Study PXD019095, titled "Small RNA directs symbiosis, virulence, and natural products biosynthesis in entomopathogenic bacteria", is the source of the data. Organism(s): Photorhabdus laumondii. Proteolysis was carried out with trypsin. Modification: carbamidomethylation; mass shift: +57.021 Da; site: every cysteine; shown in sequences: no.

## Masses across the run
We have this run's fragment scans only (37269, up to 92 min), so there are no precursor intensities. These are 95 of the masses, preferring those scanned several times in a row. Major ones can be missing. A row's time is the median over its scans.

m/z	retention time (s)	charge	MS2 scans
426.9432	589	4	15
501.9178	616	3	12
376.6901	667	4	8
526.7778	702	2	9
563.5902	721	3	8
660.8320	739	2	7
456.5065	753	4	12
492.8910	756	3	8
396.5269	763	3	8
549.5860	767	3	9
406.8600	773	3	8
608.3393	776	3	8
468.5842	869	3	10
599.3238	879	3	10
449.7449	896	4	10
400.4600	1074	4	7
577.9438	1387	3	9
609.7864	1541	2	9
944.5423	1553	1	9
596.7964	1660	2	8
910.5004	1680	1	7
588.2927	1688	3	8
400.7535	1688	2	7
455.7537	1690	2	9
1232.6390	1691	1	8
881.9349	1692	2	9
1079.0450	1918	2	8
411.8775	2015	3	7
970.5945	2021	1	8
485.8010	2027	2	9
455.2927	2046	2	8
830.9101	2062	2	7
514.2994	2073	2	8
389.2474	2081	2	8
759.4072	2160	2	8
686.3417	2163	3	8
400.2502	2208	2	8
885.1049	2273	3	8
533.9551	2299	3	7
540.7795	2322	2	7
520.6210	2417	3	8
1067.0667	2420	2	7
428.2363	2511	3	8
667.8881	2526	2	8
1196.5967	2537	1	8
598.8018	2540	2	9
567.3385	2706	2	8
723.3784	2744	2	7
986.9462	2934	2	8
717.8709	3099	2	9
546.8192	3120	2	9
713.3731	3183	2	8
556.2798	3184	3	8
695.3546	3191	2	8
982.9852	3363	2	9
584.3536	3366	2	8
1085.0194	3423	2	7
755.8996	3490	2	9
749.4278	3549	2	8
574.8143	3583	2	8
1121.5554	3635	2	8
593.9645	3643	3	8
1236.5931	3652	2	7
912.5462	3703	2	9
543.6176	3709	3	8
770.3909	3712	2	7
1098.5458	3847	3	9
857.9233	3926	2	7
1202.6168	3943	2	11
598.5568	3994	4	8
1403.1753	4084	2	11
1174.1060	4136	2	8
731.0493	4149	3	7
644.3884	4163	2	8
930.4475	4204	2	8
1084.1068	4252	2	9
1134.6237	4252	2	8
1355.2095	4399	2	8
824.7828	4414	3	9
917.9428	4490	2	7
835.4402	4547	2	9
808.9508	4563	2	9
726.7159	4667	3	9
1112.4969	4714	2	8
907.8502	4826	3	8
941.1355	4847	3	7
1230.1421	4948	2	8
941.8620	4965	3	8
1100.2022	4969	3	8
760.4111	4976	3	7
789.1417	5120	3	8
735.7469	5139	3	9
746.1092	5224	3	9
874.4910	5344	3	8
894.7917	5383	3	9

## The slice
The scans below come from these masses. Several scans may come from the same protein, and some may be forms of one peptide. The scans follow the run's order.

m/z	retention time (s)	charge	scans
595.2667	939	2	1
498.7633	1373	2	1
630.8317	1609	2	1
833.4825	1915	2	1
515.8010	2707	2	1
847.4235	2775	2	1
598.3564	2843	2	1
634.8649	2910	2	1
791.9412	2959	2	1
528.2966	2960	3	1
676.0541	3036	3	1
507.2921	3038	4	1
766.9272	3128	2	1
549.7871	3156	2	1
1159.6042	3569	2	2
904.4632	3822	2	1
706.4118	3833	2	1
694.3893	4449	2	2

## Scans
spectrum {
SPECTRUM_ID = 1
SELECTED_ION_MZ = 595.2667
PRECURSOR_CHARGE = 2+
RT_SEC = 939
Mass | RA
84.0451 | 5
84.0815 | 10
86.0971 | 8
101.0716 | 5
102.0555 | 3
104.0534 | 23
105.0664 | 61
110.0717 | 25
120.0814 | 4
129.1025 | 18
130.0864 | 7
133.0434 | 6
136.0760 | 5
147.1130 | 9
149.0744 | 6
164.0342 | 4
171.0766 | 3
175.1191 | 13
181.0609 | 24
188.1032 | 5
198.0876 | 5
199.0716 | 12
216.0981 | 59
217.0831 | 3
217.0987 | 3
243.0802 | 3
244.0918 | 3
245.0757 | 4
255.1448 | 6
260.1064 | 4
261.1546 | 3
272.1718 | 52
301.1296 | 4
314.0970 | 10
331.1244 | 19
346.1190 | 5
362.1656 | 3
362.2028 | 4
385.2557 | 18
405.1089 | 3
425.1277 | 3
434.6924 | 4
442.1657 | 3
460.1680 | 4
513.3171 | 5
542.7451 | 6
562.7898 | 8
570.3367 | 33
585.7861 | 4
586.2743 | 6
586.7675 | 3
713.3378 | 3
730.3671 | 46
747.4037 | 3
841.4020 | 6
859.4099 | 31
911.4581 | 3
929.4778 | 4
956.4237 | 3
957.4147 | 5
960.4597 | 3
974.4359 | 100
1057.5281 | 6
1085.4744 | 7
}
Interpreted peaks: {"y8": 974.4359, "b2": 216.0981, "y2": 272.1718, "y6": 730.3671, "y5": 570.3367, "y7": 859.4099, "b3": 331.1244, "y3": 385.2557, "y1": 175.1191, "b2-NH3": 199.0716, "b3-NH3": 314.0970, "immonium L/I": 86.0971, "y9-NH3": 1085.4744, "y9-H2O++": 542.7451, "y2-NH3": 255.1448, "immonium C(cam)": 133.0434, "y7-H2O": 841.4020, "immonium Q": 101.0716, "a2": 188.1032, "b2-H2O": 198.0876, "immonium E-H2O": 84.0451, "y4": 513.3171, "int CGQ": 346.1190, "y8-NH3": 957.4147, "b4": 460.1680, "int DE": 245.0757, "y8-H2O": 956.4237, "int QD": 244.0918, "b2 13C": 217.0987, "int DE-CO": 217.0831, "int DEC": 405.1089, "immonium E": 102.0555, "y6-NH3": 713.3378}
Hits:
  SQDECGQLPR, probability 0.99

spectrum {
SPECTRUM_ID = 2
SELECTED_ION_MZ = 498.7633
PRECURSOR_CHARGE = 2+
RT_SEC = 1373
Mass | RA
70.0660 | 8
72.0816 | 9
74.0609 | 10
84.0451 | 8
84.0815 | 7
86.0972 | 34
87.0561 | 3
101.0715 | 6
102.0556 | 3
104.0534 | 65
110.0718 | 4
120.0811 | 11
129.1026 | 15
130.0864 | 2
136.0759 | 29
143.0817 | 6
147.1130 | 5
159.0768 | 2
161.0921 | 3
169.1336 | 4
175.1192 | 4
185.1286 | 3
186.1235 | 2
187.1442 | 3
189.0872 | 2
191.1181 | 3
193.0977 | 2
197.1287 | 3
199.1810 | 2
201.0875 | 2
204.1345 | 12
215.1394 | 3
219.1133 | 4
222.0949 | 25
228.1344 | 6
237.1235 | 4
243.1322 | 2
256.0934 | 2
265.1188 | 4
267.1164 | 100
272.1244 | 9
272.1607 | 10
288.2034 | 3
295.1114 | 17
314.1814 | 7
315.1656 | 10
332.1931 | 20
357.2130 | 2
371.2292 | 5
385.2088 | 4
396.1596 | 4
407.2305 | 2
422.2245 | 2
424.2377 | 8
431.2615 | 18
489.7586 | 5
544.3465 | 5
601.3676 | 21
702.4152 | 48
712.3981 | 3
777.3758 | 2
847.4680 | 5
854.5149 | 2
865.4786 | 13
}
Interpreted peaks: {"a2": 267.1164, "immonium M": 104.0534, "y7": 702.4152, "immonium L/I": 86.0972, "immonium Y": 136.0759, "y6": 601.3676, "y3": 332.1931, "y4": 431.2615, "b2": 295.1114, "y1-H2O": 129.1026, "y8": 865.4786, "y2": 204.1345, "immonium T": 74.0609, "int TGI": 272.1607, "y3-NH3": 315.1656, "immonium V": 72.0816, "immonium Q-NH3": 84.0451, "y8-H2O++": 424.2377, "y3-H2O": 314.1814, "immonium K-NH3": 84.0815, "immonium Q": 101.0715, "int VQ": 228.1344, "y8-H2O": 847.4680, "int TGIV": 371.2292, "precursor-H2O++": 489.7586, "y5": 544.3465, "y1": 147.1130, "int YT": 265.1188, "int YT-CO": 237.1235, "b3": 396.1596, "y1-NH3": 130.0864, "y2-H2O": 186.1235, "int TG": 159.0768}
Hits:
  MYTGIVQGK, probability 0.98

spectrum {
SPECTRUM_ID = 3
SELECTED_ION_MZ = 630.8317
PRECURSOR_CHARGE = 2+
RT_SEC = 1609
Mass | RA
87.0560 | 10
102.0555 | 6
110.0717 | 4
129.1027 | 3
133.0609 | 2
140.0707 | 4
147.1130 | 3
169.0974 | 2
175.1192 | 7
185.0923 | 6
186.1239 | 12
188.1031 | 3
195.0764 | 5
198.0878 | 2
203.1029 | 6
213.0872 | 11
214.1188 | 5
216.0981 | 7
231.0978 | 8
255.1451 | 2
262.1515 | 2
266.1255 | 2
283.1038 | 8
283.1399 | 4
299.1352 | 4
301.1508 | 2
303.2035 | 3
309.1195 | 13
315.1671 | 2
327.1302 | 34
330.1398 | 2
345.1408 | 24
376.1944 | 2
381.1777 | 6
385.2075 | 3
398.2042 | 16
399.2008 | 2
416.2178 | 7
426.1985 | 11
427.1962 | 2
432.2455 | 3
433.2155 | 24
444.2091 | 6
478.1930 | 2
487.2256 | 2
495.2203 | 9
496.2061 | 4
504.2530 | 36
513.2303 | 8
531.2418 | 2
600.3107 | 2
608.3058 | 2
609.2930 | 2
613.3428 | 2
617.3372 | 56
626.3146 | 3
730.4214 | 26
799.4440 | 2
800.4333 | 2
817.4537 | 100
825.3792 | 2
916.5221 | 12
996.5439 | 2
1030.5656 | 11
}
Interpreted peaks: {"y8": 817.4537, "y6": 617.3372, "y5": 504.2530, "b3-H2O": 327.1302, "y7": 730.4214, "y4": 433.2155, "b3": 345.1408, "int NV-CO": 186.1239, "y9": 916.5221, "b2-H2O": 213.0872, "b4-H2O": 426.1985, "y10": 1030.5656, "immonium N": 87.0560, "b2": 231.0978, "b5-H2O": 513.2303, "y1": 175.1192, "int TN": 216.0981, "a4": 416.2178, "b4": 444.2091, "a2": 203.1029, "a1": 102.0555, "int NV": 214.1188, "int NVS-H2O": 283.1399, "int TN-CO": 188.1031, "b6-H2O": 626.3146, "y2": 262.1515, "y8-H2O": 799.4440, "int AGNS": 330.1398, "y8-NH3": 800.4333, "b5": 531.2418, "y6-NH3": 600.3107, "int TNV": 315.1671, "int NVS": 301.1508, "y3": 376.1944, "y5-NH3": 487.2256, "int TN-H2O": 198.0878, "b4-H2O 13C": 427.1962}
Hits:
  ETNVSILAGNSR, probability 0.99

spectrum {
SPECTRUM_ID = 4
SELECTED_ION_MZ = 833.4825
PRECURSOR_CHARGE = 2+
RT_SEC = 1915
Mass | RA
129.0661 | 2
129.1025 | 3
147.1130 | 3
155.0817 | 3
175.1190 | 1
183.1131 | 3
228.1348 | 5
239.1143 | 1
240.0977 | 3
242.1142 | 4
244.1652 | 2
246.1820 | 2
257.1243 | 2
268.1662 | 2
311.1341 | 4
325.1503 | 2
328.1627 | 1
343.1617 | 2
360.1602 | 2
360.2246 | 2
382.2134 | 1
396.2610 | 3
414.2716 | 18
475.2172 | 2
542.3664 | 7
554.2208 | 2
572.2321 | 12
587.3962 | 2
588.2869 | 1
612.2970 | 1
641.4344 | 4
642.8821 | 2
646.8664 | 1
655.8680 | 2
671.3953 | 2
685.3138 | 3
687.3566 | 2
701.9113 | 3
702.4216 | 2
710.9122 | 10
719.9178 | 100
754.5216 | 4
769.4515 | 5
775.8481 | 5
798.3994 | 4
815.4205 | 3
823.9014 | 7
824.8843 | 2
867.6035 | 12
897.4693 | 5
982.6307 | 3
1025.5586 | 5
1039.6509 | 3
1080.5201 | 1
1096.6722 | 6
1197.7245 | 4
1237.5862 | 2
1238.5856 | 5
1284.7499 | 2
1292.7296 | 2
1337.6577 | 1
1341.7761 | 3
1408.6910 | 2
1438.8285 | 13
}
Interpreted peaks: no assignments
Hits: unassigned

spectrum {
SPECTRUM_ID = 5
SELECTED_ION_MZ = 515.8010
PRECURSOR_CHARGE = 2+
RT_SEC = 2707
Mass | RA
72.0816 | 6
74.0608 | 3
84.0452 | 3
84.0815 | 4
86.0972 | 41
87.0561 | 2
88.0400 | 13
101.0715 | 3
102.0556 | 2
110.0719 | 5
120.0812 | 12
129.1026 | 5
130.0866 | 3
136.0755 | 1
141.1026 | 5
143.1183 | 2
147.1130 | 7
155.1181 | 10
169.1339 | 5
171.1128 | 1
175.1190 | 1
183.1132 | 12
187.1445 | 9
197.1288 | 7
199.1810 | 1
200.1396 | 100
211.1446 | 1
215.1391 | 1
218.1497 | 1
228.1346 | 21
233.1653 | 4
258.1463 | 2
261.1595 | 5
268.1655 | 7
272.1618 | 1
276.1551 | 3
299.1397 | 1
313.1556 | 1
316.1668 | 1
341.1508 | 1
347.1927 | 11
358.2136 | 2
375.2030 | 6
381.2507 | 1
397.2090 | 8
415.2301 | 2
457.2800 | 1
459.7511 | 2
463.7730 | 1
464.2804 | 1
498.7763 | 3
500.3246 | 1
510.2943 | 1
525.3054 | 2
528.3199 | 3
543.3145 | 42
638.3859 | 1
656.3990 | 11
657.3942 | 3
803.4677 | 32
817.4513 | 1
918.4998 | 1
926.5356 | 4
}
Interpreted peaks: {"a2": 200.1396, "y5": 543.3145, "immonium L/I": 86.0972, "y7": 803.4677, "b2": 228.1346, "immonium F": 120.0812, "y6": 656.3990, "y3": 347.1927, "int PVAE": 397.2090, "y1": 147.1130, "int PVA": 268.1655, "int PV": 197.1288, "immonium V": 72.0816, "b3": 375.2030, "int PV-CO": 169.1339, "y1-H2O": 129.1026, "int IF": 261.1595, "int IF-CO": 233.1653, "immonium K-NH3": 84.0815, "y6 13C": 657.3942, "immonium E-H2O": 84.0452, "y1-NH3": 130.0866, "y2": 276.1551, "int VA-CO": 143.1183, "a1": 87.0561, "int FLP": 358.2136, "y5-H2O": 525.3054, "y2-H2O": 258.1463, "immonium E": 102.0556, "y5++": 272.1618, "int VA": 171.1128, "int FLPV": 457.2800, "int LPVA": 381.2507, "y6-H2O": 638.3859, "int LP": 211.1446}
Hits:
  NIFLPVAEK, probability 0.99

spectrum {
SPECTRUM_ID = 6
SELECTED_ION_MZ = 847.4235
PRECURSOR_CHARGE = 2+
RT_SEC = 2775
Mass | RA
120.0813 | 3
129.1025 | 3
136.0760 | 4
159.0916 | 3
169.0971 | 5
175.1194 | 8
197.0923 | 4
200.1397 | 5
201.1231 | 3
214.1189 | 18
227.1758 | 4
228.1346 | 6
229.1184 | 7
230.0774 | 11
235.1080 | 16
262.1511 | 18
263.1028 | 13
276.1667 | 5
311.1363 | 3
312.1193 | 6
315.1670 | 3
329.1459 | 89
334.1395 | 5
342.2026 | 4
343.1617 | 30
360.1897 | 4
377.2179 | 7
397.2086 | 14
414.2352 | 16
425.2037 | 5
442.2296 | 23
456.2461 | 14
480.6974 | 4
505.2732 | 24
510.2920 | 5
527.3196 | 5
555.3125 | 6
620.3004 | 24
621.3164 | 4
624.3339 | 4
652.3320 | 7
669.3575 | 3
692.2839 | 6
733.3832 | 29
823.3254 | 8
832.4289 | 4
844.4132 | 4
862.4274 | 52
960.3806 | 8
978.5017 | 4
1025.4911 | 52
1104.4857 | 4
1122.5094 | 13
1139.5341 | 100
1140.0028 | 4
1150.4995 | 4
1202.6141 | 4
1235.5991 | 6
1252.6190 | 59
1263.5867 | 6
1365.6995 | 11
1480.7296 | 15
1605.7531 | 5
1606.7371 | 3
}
Interpreted peaks: {"y9": 1139.5341, "b3": 329.1459, "y10": 1252.6190, "y8": 1025.4911, "y7": 862.4274, "int NDL": 343.1617, "y6": 733.3832, "y4": 505.2732, "y5": 620.3004, "b4": 442.2296, "b2": 214.1189, "a4": 414.2352, "y12": 1480.7296, "int NDLL": 456.2461, "y9-NH3": 1122.5094, "int ND": 230.0774, "y11": 1365.6995, "y1": 175.1194, "int DL": 229.1184, "y3": 377.2179, "b6-NH3": 652.3320, "b5": 555.3125, "int LN": 228.1346, "b3-NH3": 312.1193, "y10-NH3": 1235.5991, "b4-NH3": 425.2037, "a5": 527.3196, "y2": 276.1667, "int LN-CO": 200.1397, "int DLL": 342.2026, "b2-NH3": 197.0923, "int LL": 227.1758, "y7-H2O": 844.4132, "immonium Y": 136.0760, "b7": 832.4289, "y3-NH3": 360.1897, "int DL-CO": 201.1231, "b6": 669.3575, "b3-H2O": 311.1363}
Hits:
  VNDLLNYEIDQTTR, probability 0.99

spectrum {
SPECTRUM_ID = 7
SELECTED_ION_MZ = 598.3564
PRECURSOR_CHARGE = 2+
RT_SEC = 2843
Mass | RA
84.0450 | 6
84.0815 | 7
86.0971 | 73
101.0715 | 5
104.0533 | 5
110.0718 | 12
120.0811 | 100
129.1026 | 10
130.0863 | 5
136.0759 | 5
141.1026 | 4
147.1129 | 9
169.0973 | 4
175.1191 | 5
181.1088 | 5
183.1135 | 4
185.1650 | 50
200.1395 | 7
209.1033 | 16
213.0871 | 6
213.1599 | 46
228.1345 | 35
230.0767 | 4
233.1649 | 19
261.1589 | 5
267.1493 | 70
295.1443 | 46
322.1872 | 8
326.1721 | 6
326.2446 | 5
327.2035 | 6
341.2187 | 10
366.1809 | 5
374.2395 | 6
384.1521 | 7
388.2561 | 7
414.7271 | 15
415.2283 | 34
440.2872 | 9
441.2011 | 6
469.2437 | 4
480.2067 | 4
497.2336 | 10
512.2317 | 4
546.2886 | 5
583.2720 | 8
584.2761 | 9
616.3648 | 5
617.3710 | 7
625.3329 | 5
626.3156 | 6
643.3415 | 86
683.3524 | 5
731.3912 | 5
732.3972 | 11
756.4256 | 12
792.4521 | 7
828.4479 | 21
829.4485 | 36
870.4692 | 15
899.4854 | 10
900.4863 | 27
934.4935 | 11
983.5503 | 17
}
Interpreted peaks: {"y6": 643.3415, "immonium L/I": 86.0971, "a2": 185.1650, "b2": 213.1599, "y9": 983.5503, "y8": 870.4692, "y7": 756.4256, "int INI": 341.2187, "int PGDNI": 497.2336, "y1-H2O": 129.1026, "b4": 440.2872, "y1": 147.1129, "int PGDN": 384.1521, "immonium K-NH3": 84.0815, "int VIN": 327.2035, "y3": 374.2395, "y6-NH3": 626.3156, "b3": 326.2446, "y5": 546.2886, "y1-NH3": 130.0863, "y6-H2O": 625.3329}
Hits:
  LVINIPGDNIK, probability 0.99
Further peaks fit a co-eluting peptide: FFAPDIDAAVK, 2+, precursor 597.31. Ions: b2 295.1443, b3 366.1809, y4 388.2561, y6 616.3648, y7 731.3912, y8 828.4479, y9 899.4854

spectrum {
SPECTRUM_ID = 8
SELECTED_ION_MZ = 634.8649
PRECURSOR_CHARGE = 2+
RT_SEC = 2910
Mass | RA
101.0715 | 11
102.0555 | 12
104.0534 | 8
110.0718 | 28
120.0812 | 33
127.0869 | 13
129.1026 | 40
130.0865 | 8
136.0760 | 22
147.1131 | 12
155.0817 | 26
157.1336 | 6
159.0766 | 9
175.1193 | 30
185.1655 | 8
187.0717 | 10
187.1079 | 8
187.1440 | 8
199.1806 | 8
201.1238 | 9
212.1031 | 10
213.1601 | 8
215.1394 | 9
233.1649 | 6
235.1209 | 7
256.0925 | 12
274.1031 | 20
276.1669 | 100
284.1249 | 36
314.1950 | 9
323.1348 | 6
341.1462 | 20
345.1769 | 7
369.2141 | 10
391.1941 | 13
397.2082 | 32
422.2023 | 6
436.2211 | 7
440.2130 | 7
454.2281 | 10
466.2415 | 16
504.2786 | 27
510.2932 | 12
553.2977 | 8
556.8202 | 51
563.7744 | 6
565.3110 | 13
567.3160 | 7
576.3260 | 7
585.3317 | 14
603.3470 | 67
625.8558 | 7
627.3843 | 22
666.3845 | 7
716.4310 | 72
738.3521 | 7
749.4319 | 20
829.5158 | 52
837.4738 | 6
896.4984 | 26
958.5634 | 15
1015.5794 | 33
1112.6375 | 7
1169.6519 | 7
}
Interpreted peaks: {"y2": 276.1669, "y6": 716.4310, "y5": 603.3470, "y7": 829.5158, "y10++": 556.8202, "a2": 129.1026, "int PGE": 284.1249, "y9": 1015.5794, "int PGEL": 397.2082, "y1": 175.1193, "y4": 504.2786, "int GP": 155.0817, "int GPGE": 341.1462, "y8": 958.5634, "y11++": 585.3317, "int GP-CO": 127.0869, "y3": 391.1941, "int PGELI": 510.2932, "immonium E": 102.0555, "int GPG": 212.1031, "int GE": 187.0717, "int IV": 213.1601, "int IV-CO": 185.1655, "b6": 553.2977, "y10": 1112.6375, "y11-H2O++": 576.3260, "b7": 666.3845, "y11": 1169.6519, "b5": 440.2130, "precursor-H2O++": 625.8558, "b5-H2O": 422.2023}
Hits:
  VGPGELIVIDTR, probability 0.99
Further peaks fit a co-eluting peptide: ASDVFLAVGAYR, 2+, precursor 634.84. Ions: b2 159.0766, b3 274.1031, y4 466.2415, y5 565.3110, y7 749.4319, y8 896.4984

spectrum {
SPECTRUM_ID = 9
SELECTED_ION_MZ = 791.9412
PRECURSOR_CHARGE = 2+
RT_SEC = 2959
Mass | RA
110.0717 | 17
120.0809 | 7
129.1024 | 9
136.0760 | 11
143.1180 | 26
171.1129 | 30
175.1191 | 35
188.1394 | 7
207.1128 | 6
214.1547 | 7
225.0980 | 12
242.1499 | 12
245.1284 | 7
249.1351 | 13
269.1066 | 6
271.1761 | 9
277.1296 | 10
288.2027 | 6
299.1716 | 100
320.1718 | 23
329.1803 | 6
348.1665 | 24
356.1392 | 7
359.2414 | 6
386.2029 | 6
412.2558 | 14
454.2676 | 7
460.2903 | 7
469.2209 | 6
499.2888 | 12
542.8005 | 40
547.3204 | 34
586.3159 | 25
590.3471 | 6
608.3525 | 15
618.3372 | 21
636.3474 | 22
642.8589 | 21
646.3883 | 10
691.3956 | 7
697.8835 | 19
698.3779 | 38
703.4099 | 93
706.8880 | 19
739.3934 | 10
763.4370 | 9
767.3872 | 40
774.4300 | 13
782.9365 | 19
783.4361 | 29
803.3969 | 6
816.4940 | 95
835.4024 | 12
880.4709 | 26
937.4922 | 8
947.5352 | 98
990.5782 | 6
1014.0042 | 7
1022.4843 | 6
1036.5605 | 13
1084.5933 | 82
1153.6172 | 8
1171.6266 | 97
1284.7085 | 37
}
Interpreted peaks: {"b3": 299.1716, "y9": 947.5352, "y11": 1171.6266, "y8": 816.4940, "y7": 703.4099, "y10": 1084.5933, "y10++": 542.8005, "b7": 767.3872, "y13-NH3++": 698.3779, "y12": 1284.7085, "y1": 175.1191, "y5": 547.3204, "b2": 171.1129, "precursor-H2O++ 13C": 783.4361, "b8": 880.4709, "a2": 143.1180, "y11++": 586.3159, "b6": 636.3474, "b6-H2O": 618.3372, "y12++": 642.8589, "y13-H2O++": 697.8835, "precursor-H2O++": 782.9365, "y13++": 706.8880, "immonium H": 110.0717, "a6": 608.3525, "b4": 412.2558, "b10": 1036.5605, "b5": 499.2888, "int SH": 225.0980, "int LQ": 242.1499, "y6": 646.3883, "a7": 739.3934, "a3": 271.1761, "y14++": 763.4370, "y11-H2O": 1153.6172, "b9": 937.4922, "y4": 460.2903, "int LQ-CO": 214.1547, "int SHM": 356.1392, "int ML": 245.1284, "int LSHM": 469.2209, "y2": 288.2027, "int HM": 269.1066, "y3": 359.2414, "int QLS": 329.1803}
Hits:
  GLQLSHMLGVSTAIR, probability 0.99

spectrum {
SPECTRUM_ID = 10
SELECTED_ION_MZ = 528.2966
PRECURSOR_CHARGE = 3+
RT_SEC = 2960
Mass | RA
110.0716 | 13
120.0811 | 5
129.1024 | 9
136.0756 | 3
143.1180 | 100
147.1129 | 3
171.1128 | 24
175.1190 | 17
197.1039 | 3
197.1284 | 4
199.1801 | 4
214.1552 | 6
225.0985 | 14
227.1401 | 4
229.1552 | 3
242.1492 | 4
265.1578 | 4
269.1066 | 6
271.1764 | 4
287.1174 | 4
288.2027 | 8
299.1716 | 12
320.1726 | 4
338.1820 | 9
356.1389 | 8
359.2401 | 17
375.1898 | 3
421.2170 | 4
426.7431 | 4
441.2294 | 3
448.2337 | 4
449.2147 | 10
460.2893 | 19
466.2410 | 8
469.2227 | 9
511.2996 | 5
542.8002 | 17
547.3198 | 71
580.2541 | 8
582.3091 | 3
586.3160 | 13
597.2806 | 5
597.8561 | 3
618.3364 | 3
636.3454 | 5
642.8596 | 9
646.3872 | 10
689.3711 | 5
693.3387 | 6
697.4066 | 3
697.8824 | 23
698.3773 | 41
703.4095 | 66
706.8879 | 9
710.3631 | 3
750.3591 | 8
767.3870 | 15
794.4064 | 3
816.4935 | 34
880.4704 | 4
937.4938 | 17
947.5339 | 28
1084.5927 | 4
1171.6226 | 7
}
Same neutral mass as scan 9, at another charge and at about the same time. The peaks in common include that scan's y8, y9, y10, y10++, y11, y11++, y12++ and y13++.
Interpreted peaks: {"a2": 143.1180, "y5": 547.3198, "y7": 703.4095, "y13-NH3++": 698.3773, "y8": 816.4935, "y9": 947.5339, "b2": 171.1128, "y13-H2O++": 697.8824, "y4": 460.2893, "y10++": 542.8002, "y1": 175.1190, "y3": 359.2401, "b9": 937.4938, "b7": 767.3870, "int SH": 225.0985, "y11++": 586.3160, "immonium H": 110.0716, "b3": 299.1716, "y6": 646.3872, "y13++": 706.8879, "int LSH": 338.1820, "y12++": 642.8596, "int LSHM": 469.2227, "b7-NH3": 750.3591, "int SHM": 356.1389, "y2": 288.2027, "int QLSH": 466.2410, "y11": 1171.6226, "int HM": 269.1066, "int LQ-CO": 214.1552, "b6": 636.3454, "y10": 1084.5927, "y5-H2O++": 265.1578, "b8": 880.4704, "a3": 271.1764, "int LQ": 242.1492, "int LSH-H2O": 320.1726, "b7-H2O++": 375.1898, "b6-H2O": 618.3364, "int SH-CO": 197.1039}
Hits:
  GLQLSHMLGVSTAIR, probability 0.99

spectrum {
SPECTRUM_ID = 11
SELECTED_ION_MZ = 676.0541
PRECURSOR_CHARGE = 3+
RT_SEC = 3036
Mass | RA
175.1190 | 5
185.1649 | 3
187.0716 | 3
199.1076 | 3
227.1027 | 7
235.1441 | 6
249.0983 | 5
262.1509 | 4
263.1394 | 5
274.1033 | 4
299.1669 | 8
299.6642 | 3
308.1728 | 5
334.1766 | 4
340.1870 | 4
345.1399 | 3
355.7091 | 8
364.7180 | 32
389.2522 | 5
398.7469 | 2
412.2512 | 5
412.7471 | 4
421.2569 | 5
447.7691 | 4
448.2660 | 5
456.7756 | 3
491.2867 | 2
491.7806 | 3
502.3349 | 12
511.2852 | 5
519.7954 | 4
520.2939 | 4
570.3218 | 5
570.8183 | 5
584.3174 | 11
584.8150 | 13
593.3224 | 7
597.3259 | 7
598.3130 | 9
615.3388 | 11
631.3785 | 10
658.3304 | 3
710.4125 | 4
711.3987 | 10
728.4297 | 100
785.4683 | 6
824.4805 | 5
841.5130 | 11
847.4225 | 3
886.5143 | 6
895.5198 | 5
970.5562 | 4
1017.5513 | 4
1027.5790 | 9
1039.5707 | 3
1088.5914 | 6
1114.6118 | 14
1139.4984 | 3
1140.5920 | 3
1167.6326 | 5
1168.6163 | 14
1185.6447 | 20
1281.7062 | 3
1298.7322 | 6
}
Interpreted peaks: {"b6": 728.4297, "b6++": 364.7180, "b11": 1185.6447, "y10": 1114.6118, "b11-NH3": 1168.6163, "b11-NH3++": 584.8150, "y4": 502.3349, "b7": 841.5130, "b11-H2O++": 584.3174, "b5": 615.3388, "b6-NH3": 711.3987, "y5": 631.3785, "y9": 1027.5790, "b5-NH3": 598.3130, "b5-H2O++": 299.1669, "b6-H2O++": 355.7091, "b11++": 593.3224, "b5-H2O": 597.3259, "int PE": 227.1027, "b12": 1298.7322, "b8-NH3++": 448.2660, "y15++": 824.4805, "b7++": 421.2569, "b5++": 308.1728, "b11-H2O": 1167.6326, "y1": 175.1190, "b7-H2O++": 412.2512, "b2-NH3": 249.0983, "b8-NH3": 895.5198, "y3": 389.2522, "int SGE": 274.1033, "b7-NH3++": 412.7471, "b10-NH3++": 520.2939, "b8-H2O++": 447.7691, "b10-H2O++": 519.7954, "b6-H2O": 710.4125, "y8": 970.5562, "int EIP": 340.1870, "b12-NH3": 1281.7062, "b5-NH3++": 299.6642, "b8++": 456.7756, "int PE-CO": 199.1076, "b9-NH3++": 491.7806, "int ASGE": 345.1399, "b10-NH3": 1039.5707, "int GE": 187.0716, "b9-H2O++": 491.2867}
Hits:
  QHLVHILASGEIPEIITR, probability 0.99

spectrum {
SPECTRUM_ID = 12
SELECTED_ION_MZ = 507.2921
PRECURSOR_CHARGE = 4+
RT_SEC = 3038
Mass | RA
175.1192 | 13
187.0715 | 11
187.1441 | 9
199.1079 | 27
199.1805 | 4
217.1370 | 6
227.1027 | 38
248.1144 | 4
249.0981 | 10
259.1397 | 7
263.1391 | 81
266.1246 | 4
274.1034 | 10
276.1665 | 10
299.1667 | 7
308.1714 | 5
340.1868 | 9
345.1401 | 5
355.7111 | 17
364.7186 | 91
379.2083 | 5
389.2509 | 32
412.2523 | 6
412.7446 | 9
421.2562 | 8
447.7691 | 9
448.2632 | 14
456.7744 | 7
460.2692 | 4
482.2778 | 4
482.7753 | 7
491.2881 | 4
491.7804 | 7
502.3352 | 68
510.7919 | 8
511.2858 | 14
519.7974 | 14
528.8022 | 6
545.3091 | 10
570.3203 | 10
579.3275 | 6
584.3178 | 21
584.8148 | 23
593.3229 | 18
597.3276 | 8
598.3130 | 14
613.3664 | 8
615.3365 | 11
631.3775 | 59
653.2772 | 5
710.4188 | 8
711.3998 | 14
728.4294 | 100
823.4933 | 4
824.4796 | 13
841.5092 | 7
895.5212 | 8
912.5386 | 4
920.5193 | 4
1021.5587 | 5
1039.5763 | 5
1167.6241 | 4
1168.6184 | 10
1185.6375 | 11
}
The same neutral mass as scan 11, in a different charge state and at about the same time. The peaks in common include scan 11's b8++, b11, b11++, y1, y3, y4, y5 and y15++.
Interpreted peaks: {"y4": 502.3352, "y5": 631.3775, "int PE": 227.1027, "y3": 389.2509, "int PE-CO": 199.1079, "b11-NH3++": 584.8148, "b11++": 593.3229, "b6-H2O++": 355.7111, "b5-NH3": 598.3130, "b10-H2O++": 519.7974, "b6-NH3": 711.3998, "b8-NH3++": 448.2632, "y1": 175.1192, "y15++": 824.4796, "b5": 615.3365, "b11": 1185.6375, "int GE": 187.0715, "y2": 276.1665, "b11-NH3": 1168.6184, "int SGE": 274.1034, "b2-NH3": 249.0981, "b7-NH3++": 412.7446, "int EIP": 340.1868, "b8-H2O++": 447.7691, "y5-H2O": 613.3664, "b7++": 421.2562, "b8-NH3": 895.5212, "b5-H2O": 597.3276, "b9-NH3++": 491.7804, "b8++": 456.7744, "b7": 841.5092, "y2-NH3": 259.1397, "b5-H2O++": 299.1667, "b7-H2O++": 412.2523, "b10++": 528.8022, "b10-NH3": 1039.5763, "int ASGE": 345.1401, "b5++": 308.1714, "b3": 379.2083, "b8": 912.5386, "b11-H2O": 1167.6241, "b9-H2O++": 491.2881, "b4-H2O": 460.2692, "b7-H2O": 823.4933, "b2-H2O": 248.1144, "b2": 266.1246}
Hits:
  QHLVHILASGEIPEIITR, probability 0.99

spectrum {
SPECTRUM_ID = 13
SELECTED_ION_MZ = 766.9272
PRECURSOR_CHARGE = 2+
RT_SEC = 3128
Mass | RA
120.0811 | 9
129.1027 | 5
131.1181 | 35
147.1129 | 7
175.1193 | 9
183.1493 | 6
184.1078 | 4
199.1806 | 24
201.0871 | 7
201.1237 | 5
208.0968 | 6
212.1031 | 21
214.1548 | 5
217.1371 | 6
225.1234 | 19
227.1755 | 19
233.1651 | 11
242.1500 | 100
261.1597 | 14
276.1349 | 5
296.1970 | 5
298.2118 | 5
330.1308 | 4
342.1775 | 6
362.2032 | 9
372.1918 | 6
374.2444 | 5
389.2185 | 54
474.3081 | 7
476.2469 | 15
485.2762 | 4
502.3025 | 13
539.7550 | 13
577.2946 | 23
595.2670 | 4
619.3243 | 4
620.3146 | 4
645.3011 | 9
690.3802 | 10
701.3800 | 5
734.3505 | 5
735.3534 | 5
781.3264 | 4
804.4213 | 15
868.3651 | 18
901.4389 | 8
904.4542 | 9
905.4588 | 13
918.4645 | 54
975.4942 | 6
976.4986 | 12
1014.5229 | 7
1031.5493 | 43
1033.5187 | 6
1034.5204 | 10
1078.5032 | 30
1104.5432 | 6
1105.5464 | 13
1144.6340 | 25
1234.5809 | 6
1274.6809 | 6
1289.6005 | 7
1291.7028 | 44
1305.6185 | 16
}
Interpreted peaks: {"b2": 242.1500, "b3": 389.2185, "y8": 918.4645, "y11": 1291.7028, "y9": 1031.5493, "y10": 1144.6340, "y5": 577.2946, "b2-NH3": 225.1234, "y7": 804.4213, "y4": 476.2469, "int FL": 261.1597, "b4": 502.3025, "int FL-CO": 233.1651, "y6": 690.3802, "immonium F": 120.0811, "y3": 362.2032, "y8-NH3": 901.4389, "y9-NH3": 1014.5229, "a4": 474.3081, "y1": 147.1129, "y11-NH3": 1274.6809, "b3-NH3": 372.1918, "int INN": 342.1775, "int QF": 276.1349, "a2": 214.1548, "int FLI": 374.2444, "y1-H2O": 129.1027, "y12-H2O++": 701.3800, "b4-NH3": 485.2762}
Hits:
  LQFLINNLTNSQK, probability 0.99
Further peaks fit a co-eluting peptide: ILAEEAGLDVVMDR, 2+, precursor 765.90. Ions: y1 175.1193, b2 227.1755, b3 298.2118, y5 619.3243, y6 734.3505, y8 904.4542, y9 975.4942, y10 1104.5432

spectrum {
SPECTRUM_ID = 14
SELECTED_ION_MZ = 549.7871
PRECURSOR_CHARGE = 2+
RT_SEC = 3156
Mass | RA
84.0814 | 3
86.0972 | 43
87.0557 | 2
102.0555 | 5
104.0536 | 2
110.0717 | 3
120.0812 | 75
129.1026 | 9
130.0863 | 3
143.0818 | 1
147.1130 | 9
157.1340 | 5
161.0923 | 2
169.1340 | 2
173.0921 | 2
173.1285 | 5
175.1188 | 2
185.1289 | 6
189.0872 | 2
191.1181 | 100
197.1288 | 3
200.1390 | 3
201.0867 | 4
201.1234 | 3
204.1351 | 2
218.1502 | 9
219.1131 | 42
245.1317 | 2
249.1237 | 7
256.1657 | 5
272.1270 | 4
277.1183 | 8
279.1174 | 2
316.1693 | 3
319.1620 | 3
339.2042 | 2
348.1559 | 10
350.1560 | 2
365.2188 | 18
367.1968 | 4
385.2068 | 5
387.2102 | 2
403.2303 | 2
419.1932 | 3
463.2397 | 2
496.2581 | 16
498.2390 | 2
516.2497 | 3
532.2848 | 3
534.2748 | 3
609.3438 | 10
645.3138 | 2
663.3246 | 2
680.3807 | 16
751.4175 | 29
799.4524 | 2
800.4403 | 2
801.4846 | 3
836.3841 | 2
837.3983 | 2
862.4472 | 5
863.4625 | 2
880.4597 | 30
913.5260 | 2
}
Interpreted peaks: {"a2": 191.1181, "immonium F": 120.0812, "immonium L/I": 86.0972, "b2": 219.1131, "y8": 880.4597, "y7": 751.4175, "y3": 365.2188, "y4": 496.2581, "y6": 680.3807, "y5": 609.3438, "b3": 348.1559, "y1": 147.1130, "y2": 218.1502, "y1-H2O": 129.1026, "int FE": 277.1183, "int FE-CO": 249.1237, "int AL": 185.1289, "y8-H2O": 862.4472, "immonium E": 102.0555, "int EAAL": 385.2068, "int AAL": 256.1657, "int AL-CO": 157.1340, "int EAA": 272.1270, "int EA": 201.0867, "immonium K-NH3": 84.0814, "y1-NH3": 130.0863, "int ALM": 316.1693, "y2-H2O": 200.1390, "b4": 419.1932, "y2-NH3": 201.1234, "immonium M": 104.0536, "int EA-CO": 173.0921, "int MFA": 350.1560, "int AALM": 387.2102, "int LM": 245.1317, "int ALMF": 463.2397, "y8-H2O 13C": 863.4625, "int MF": 279.1174, "int AA": 143.0818}
Hits:
  AFEAALMFAK, probability 0.99

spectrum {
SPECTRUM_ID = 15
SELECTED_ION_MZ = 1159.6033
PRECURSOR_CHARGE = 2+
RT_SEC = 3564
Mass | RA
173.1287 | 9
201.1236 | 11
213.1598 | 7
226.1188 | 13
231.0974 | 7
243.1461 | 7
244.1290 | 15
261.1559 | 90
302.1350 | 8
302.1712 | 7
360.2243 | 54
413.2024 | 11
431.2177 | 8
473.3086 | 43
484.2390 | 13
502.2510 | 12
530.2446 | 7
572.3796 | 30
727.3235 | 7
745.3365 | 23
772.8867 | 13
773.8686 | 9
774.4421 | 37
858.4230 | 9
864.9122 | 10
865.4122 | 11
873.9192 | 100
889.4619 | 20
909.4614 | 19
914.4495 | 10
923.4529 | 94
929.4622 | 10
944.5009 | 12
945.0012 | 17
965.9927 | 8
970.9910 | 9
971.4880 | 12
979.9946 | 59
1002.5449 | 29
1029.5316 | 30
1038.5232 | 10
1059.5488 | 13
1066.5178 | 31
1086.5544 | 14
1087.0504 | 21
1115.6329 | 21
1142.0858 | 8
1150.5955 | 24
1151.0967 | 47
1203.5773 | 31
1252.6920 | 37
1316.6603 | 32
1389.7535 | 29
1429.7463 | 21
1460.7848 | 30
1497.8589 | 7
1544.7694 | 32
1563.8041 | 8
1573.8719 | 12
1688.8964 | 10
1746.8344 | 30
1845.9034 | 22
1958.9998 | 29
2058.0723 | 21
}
Interpreted peaks: no assignments
Hits: not identified

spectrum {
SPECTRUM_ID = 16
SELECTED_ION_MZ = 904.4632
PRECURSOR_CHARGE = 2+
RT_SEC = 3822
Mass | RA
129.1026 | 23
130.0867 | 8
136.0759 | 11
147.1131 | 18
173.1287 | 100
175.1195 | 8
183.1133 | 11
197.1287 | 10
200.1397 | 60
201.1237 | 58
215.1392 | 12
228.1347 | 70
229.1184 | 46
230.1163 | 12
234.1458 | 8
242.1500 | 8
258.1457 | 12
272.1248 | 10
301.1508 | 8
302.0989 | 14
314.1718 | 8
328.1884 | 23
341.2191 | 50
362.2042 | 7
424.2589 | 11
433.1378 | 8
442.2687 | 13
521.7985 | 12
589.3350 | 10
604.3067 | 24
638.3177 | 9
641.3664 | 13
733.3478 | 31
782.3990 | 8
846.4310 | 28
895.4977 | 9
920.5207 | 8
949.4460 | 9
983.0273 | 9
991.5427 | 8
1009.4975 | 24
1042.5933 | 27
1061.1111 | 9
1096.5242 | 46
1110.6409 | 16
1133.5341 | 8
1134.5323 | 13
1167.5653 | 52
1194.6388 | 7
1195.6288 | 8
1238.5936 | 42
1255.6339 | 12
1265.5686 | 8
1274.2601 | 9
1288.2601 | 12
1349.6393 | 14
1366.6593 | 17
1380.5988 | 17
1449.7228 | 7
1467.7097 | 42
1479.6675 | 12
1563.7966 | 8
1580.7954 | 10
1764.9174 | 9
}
Interpreted peaks: {"b2": 228.1347, "a2": 200.1397, "y10": 1167.5653, "b3": 341.2191, "y9": 1096.5242, "y11": 1238.5936, "y13": 1467.7097, "y6": 733.3478, "y7": 846.4310, "y8": 1009.4975, "y5": 604.3067, "y1-H2O": 129.1026, "y1": 147.1131, "y12": 1366.6593, "y12-NH3": 1349.6393, "b6": 641.3664, "b4": 442.2687, "int LT": 215.1392, "int TQ": 230.1163, "immonium Y": 136.0759, "b4-H2O": 424.2589, "int LT-H2O": 197.1287, "y14": 1580.7954, "b8-NH3": 782.3990, "y1-NH3": 130.0867, "y2": 234.1458, "int TQA": 301.1508, "y3": 362.2042}
Hits:
  NLLTQAASYIENQQSK, probability 0.99

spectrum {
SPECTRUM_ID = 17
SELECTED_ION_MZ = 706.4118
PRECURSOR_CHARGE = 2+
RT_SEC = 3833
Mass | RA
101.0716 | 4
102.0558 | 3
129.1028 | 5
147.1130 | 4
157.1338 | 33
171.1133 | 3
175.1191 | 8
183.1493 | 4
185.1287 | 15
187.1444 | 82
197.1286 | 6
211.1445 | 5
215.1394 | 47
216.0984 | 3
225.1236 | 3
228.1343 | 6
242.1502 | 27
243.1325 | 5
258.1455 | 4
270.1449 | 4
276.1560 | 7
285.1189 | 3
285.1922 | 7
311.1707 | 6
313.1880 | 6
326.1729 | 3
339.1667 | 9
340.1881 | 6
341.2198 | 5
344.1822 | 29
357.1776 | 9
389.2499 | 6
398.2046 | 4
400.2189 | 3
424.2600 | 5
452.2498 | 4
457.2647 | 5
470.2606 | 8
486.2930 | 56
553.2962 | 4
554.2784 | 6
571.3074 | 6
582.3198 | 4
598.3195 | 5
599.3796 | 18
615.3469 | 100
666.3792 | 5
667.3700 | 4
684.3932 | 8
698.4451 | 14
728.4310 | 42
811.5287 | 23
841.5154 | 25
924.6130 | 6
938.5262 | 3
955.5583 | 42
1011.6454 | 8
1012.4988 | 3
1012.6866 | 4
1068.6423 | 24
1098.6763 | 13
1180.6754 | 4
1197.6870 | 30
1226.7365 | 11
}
Interpreted peaks: {"y5": 615.3469, "a2": 187.1444, "b2": 215.1394, "y8": 955.5583, "y6": 728.4310, "y10": 1197.6870, "b3": 344.1822, "y7": 841.5154, "y9": 1068.6423, "int ELN": 357.1776, "int ELN-H2O": 339.1667, "y1": 175.1191, "b6": 684.3932, "int IELN": 470.2606, "b5-NH3": 554.2784, "y3": 389.2499, "int LN": 228.1343, "int IPE": 340.1881, "b2-H2O": 197.1286, "b5": 571.3074, "int IP": 211.1445, "int IE": 243.1325, "y5-NH3": 598.3195, "b6-H2O": 666.3792, "b4": 457.2647, "int LNL": 341.2198, "b5-H2O": 553.2962, "b6-NH3": 667.3700, "int IP-CO": 183.1493, "b3-H2O": 326.1729, "int IE-H2O": 225.1236, "immonium E": 102.0558, "y8-NH3": 938.5262}
Hits:
  TIELNLIPETLR, probability 0.99
Further peaks fit a co-eluting peptide: ALGASSILVLPIEK, 2+, precursor 705.93. Ions: y1 147.1130, b2 185.1287, b3 242.1502, y2 276.1560, b4 313.1880, b5 400.2189, y4 486.2930, y5 599.3796, y6 698.4451, y7 811.5287, y8 924.6130, y9 1011.6454, y10 1098.6763, y12 1226.7365

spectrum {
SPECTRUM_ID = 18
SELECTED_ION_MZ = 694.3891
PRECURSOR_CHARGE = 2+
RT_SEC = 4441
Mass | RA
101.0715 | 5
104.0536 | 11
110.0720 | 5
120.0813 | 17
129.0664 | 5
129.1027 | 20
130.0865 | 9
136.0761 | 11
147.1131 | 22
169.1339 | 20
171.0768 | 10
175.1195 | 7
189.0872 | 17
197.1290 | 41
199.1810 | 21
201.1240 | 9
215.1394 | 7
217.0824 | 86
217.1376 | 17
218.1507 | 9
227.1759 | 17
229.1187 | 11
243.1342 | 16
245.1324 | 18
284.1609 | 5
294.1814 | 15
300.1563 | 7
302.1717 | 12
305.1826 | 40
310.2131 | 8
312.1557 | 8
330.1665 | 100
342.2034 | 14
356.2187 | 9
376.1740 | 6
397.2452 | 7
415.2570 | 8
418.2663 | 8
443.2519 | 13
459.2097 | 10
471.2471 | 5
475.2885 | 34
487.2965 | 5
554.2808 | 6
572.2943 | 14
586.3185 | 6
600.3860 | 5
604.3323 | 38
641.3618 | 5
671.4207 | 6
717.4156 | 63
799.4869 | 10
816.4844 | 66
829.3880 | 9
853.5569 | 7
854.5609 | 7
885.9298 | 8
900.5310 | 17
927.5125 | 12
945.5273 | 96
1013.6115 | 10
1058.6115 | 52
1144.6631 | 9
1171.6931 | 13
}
Interpreted peaks: {"b3": 330.1665, "y9": 945.5273, "b2": 217.0824, "y8": 816.4844, "y7": 717.4156, "y10": 1058.6115, "y3": 305.1826, "y6": 604.3323, "y5": 475.2885, "y1": 147.1131, "int LL-CO": 199.1810, "y1-H2O": 129.1027, "int LL": 227.1759, "a2": 189.0872, "int LE": 243.1342, "b5": 572.2943, "int DLL": 342.2034, "b4": 443.2519, "y11": 1171.6931, "y9-H2O": 927.5125, "a3": 302.1717, "int DL": 229.1187, "y2": 218.1507, "y1-NH3": 130.0865, "int LLE": 356.2187, "y2-NH3": 201.1240, "y4": 418.2663, "b3-H2O": 312.1557, "a4": 415.2570, "int LE-CO": 215.1394, "int LEG": 300.1563, "b5-H2O": 554.2808, "y6-H2O": 586.3185, "int DLLE": 471.2471}
Hits:
  TDLLEVLEGISAK, probability 0.99

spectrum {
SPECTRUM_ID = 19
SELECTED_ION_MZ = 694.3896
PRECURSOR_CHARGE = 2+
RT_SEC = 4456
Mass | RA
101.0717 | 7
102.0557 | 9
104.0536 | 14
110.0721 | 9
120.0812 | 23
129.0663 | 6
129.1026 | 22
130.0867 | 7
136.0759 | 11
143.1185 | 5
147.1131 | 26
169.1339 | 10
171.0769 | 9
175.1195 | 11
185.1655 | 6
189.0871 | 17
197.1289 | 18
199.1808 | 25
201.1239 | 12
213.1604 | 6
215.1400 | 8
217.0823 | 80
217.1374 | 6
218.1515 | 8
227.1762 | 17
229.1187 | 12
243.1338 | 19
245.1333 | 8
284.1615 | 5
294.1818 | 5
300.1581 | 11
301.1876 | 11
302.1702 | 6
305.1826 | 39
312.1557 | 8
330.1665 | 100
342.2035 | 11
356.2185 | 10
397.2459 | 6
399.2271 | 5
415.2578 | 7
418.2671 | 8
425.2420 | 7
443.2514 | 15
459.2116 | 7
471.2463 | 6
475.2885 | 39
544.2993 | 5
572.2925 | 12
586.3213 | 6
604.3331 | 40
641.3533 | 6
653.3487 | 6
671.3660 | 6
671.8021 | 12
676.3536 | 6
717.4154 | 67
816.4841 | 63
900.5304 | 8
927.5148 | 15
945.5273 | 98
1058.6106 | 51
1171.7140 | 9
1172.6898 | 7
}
The same precursor as scan 18 and at about the same time. Recurring here: that scan's y3, y4, y5, y6, y7, y8, y9 and y10.
Interpreted peaks: {"b3": 330.1665, "y9": 945.5273, "b2": 217.0823, "y7": 717.4154, "y8": 816.4841, "y10": 1058.6106, "y6": 604.3331, "y5": 475.2885, "y3": 305.1826, "y1": 147.1131, "int LL-CO": 199.1808, "y1-H2O": 129.1026, "int LE": 243.1338, "a2": 189.0871, "int LL": 227.1762, "y9-H2O": 927.5148, "b4": 443.2514, "b5": 572.2925, "int DL": 229.1187, "y2-NH3": 201.1239, "int DLL": 342.2035, "int LEG": 300.1581, "int LLE": 356.2185, "immonium E": 102.0557, "int LE-CO": 215.1400, "b3-H2O": 312.1557, "y2": 218.1515, "y4": 418.2671, "b4-H2O": 425.2420, "a4": 415.2578, "y1-NH3": 130.0867, "int VL-CO": 185.1655, "int VL": 213.1604, "b6-H2O": 653.3487, "y6-H2O": 586.3213, "a3": 302.1702, "int DLLE": 471.2463, "b6": 671.3660, "a5": 544.2993, "int VLEG": 399.2271}
Hits:
  TDLLEVLEGISAK, probability 0.99

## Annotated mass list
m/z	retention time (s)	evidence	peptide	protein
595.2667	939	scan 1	SQDECGQLPR	Uncharacterized protein (A0A6L9JUR3)
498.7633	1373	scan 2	MYTGIVQGK	Riboflavin synthase (Q7N0R9)
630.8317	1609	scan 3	ETNVSILAGNSR	Uncharacterized protein (A0A6L9JUR3)
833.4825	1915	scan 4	unknown	-
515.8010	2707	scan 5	NIFLPVAEK	Uncharacterized protein (A0A6L9JUR3)
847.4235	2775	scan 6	VNDLLNYEIDQTTR	Riboflavin synthase (Q7N0R9)
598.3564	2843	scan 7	LVINIPGDNIK	Riboflavin synthase (Q7N0R9)
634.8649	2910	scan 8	VGPGELIVIDTR	gltB
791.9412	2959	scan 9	GLQLSHMLGVSTAIR	Uncharacterized protein (A0A6L9JUR3)
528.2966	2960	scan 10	GLQLSHMLGVSTAIR	Uncharacterized protein (A0A6L9JUR3)
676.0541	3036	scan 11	QHLVHILASGEIPEIITR	Uncharacterized protein (A0A6L9JUR3)
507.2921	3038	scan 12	QHLVHILASGEIPEIITR	Uncharacterized protein (A0A6L9JUR3)
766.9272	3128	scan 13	LQFLINNLTNSQK	Uncharacterized protein (A0A6L9JUR3)
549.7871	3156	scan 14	AFEAALMFAK	Uncharacterized protein (A0A6L9JUR3)
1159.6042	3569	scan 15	unknown	-
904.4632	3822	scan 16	NLLTQAASYIENQQSK	gltB
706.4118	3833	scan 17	TIELNLIPETLR	Riboflavin synthase (Q7N0R9)
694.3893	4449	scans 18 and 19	TDLLEVLEGISAK	gltB

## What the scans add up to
- Scans 1, 3, 5, 9, 10, 11, 12, 13 and 14: 7 peptides of Uncharacterized protein (GPY51_16315, A0A6L9JUR3). These scans cover residues 5-16, 33-42, 44-53, 66-78, 92-100, 118-135 and 203-217 of its 235 residues.
- Scans 2, 6, 7 and 17: 4 peptides of Riboflavin synthase (plu3812, Q7N0R9). These scans cover residues 1-9, 121-131, 157-168 and 177-190 of its 221 residues.
- Scans 8, 16, 18 and 19: 3 peptides of Glutamate synthase [NADPH] large chain (gltB, A0A6L9JIF0). These scans cover residues 390-401, 1165-1177 and 1215-1230 of its 1485 residues.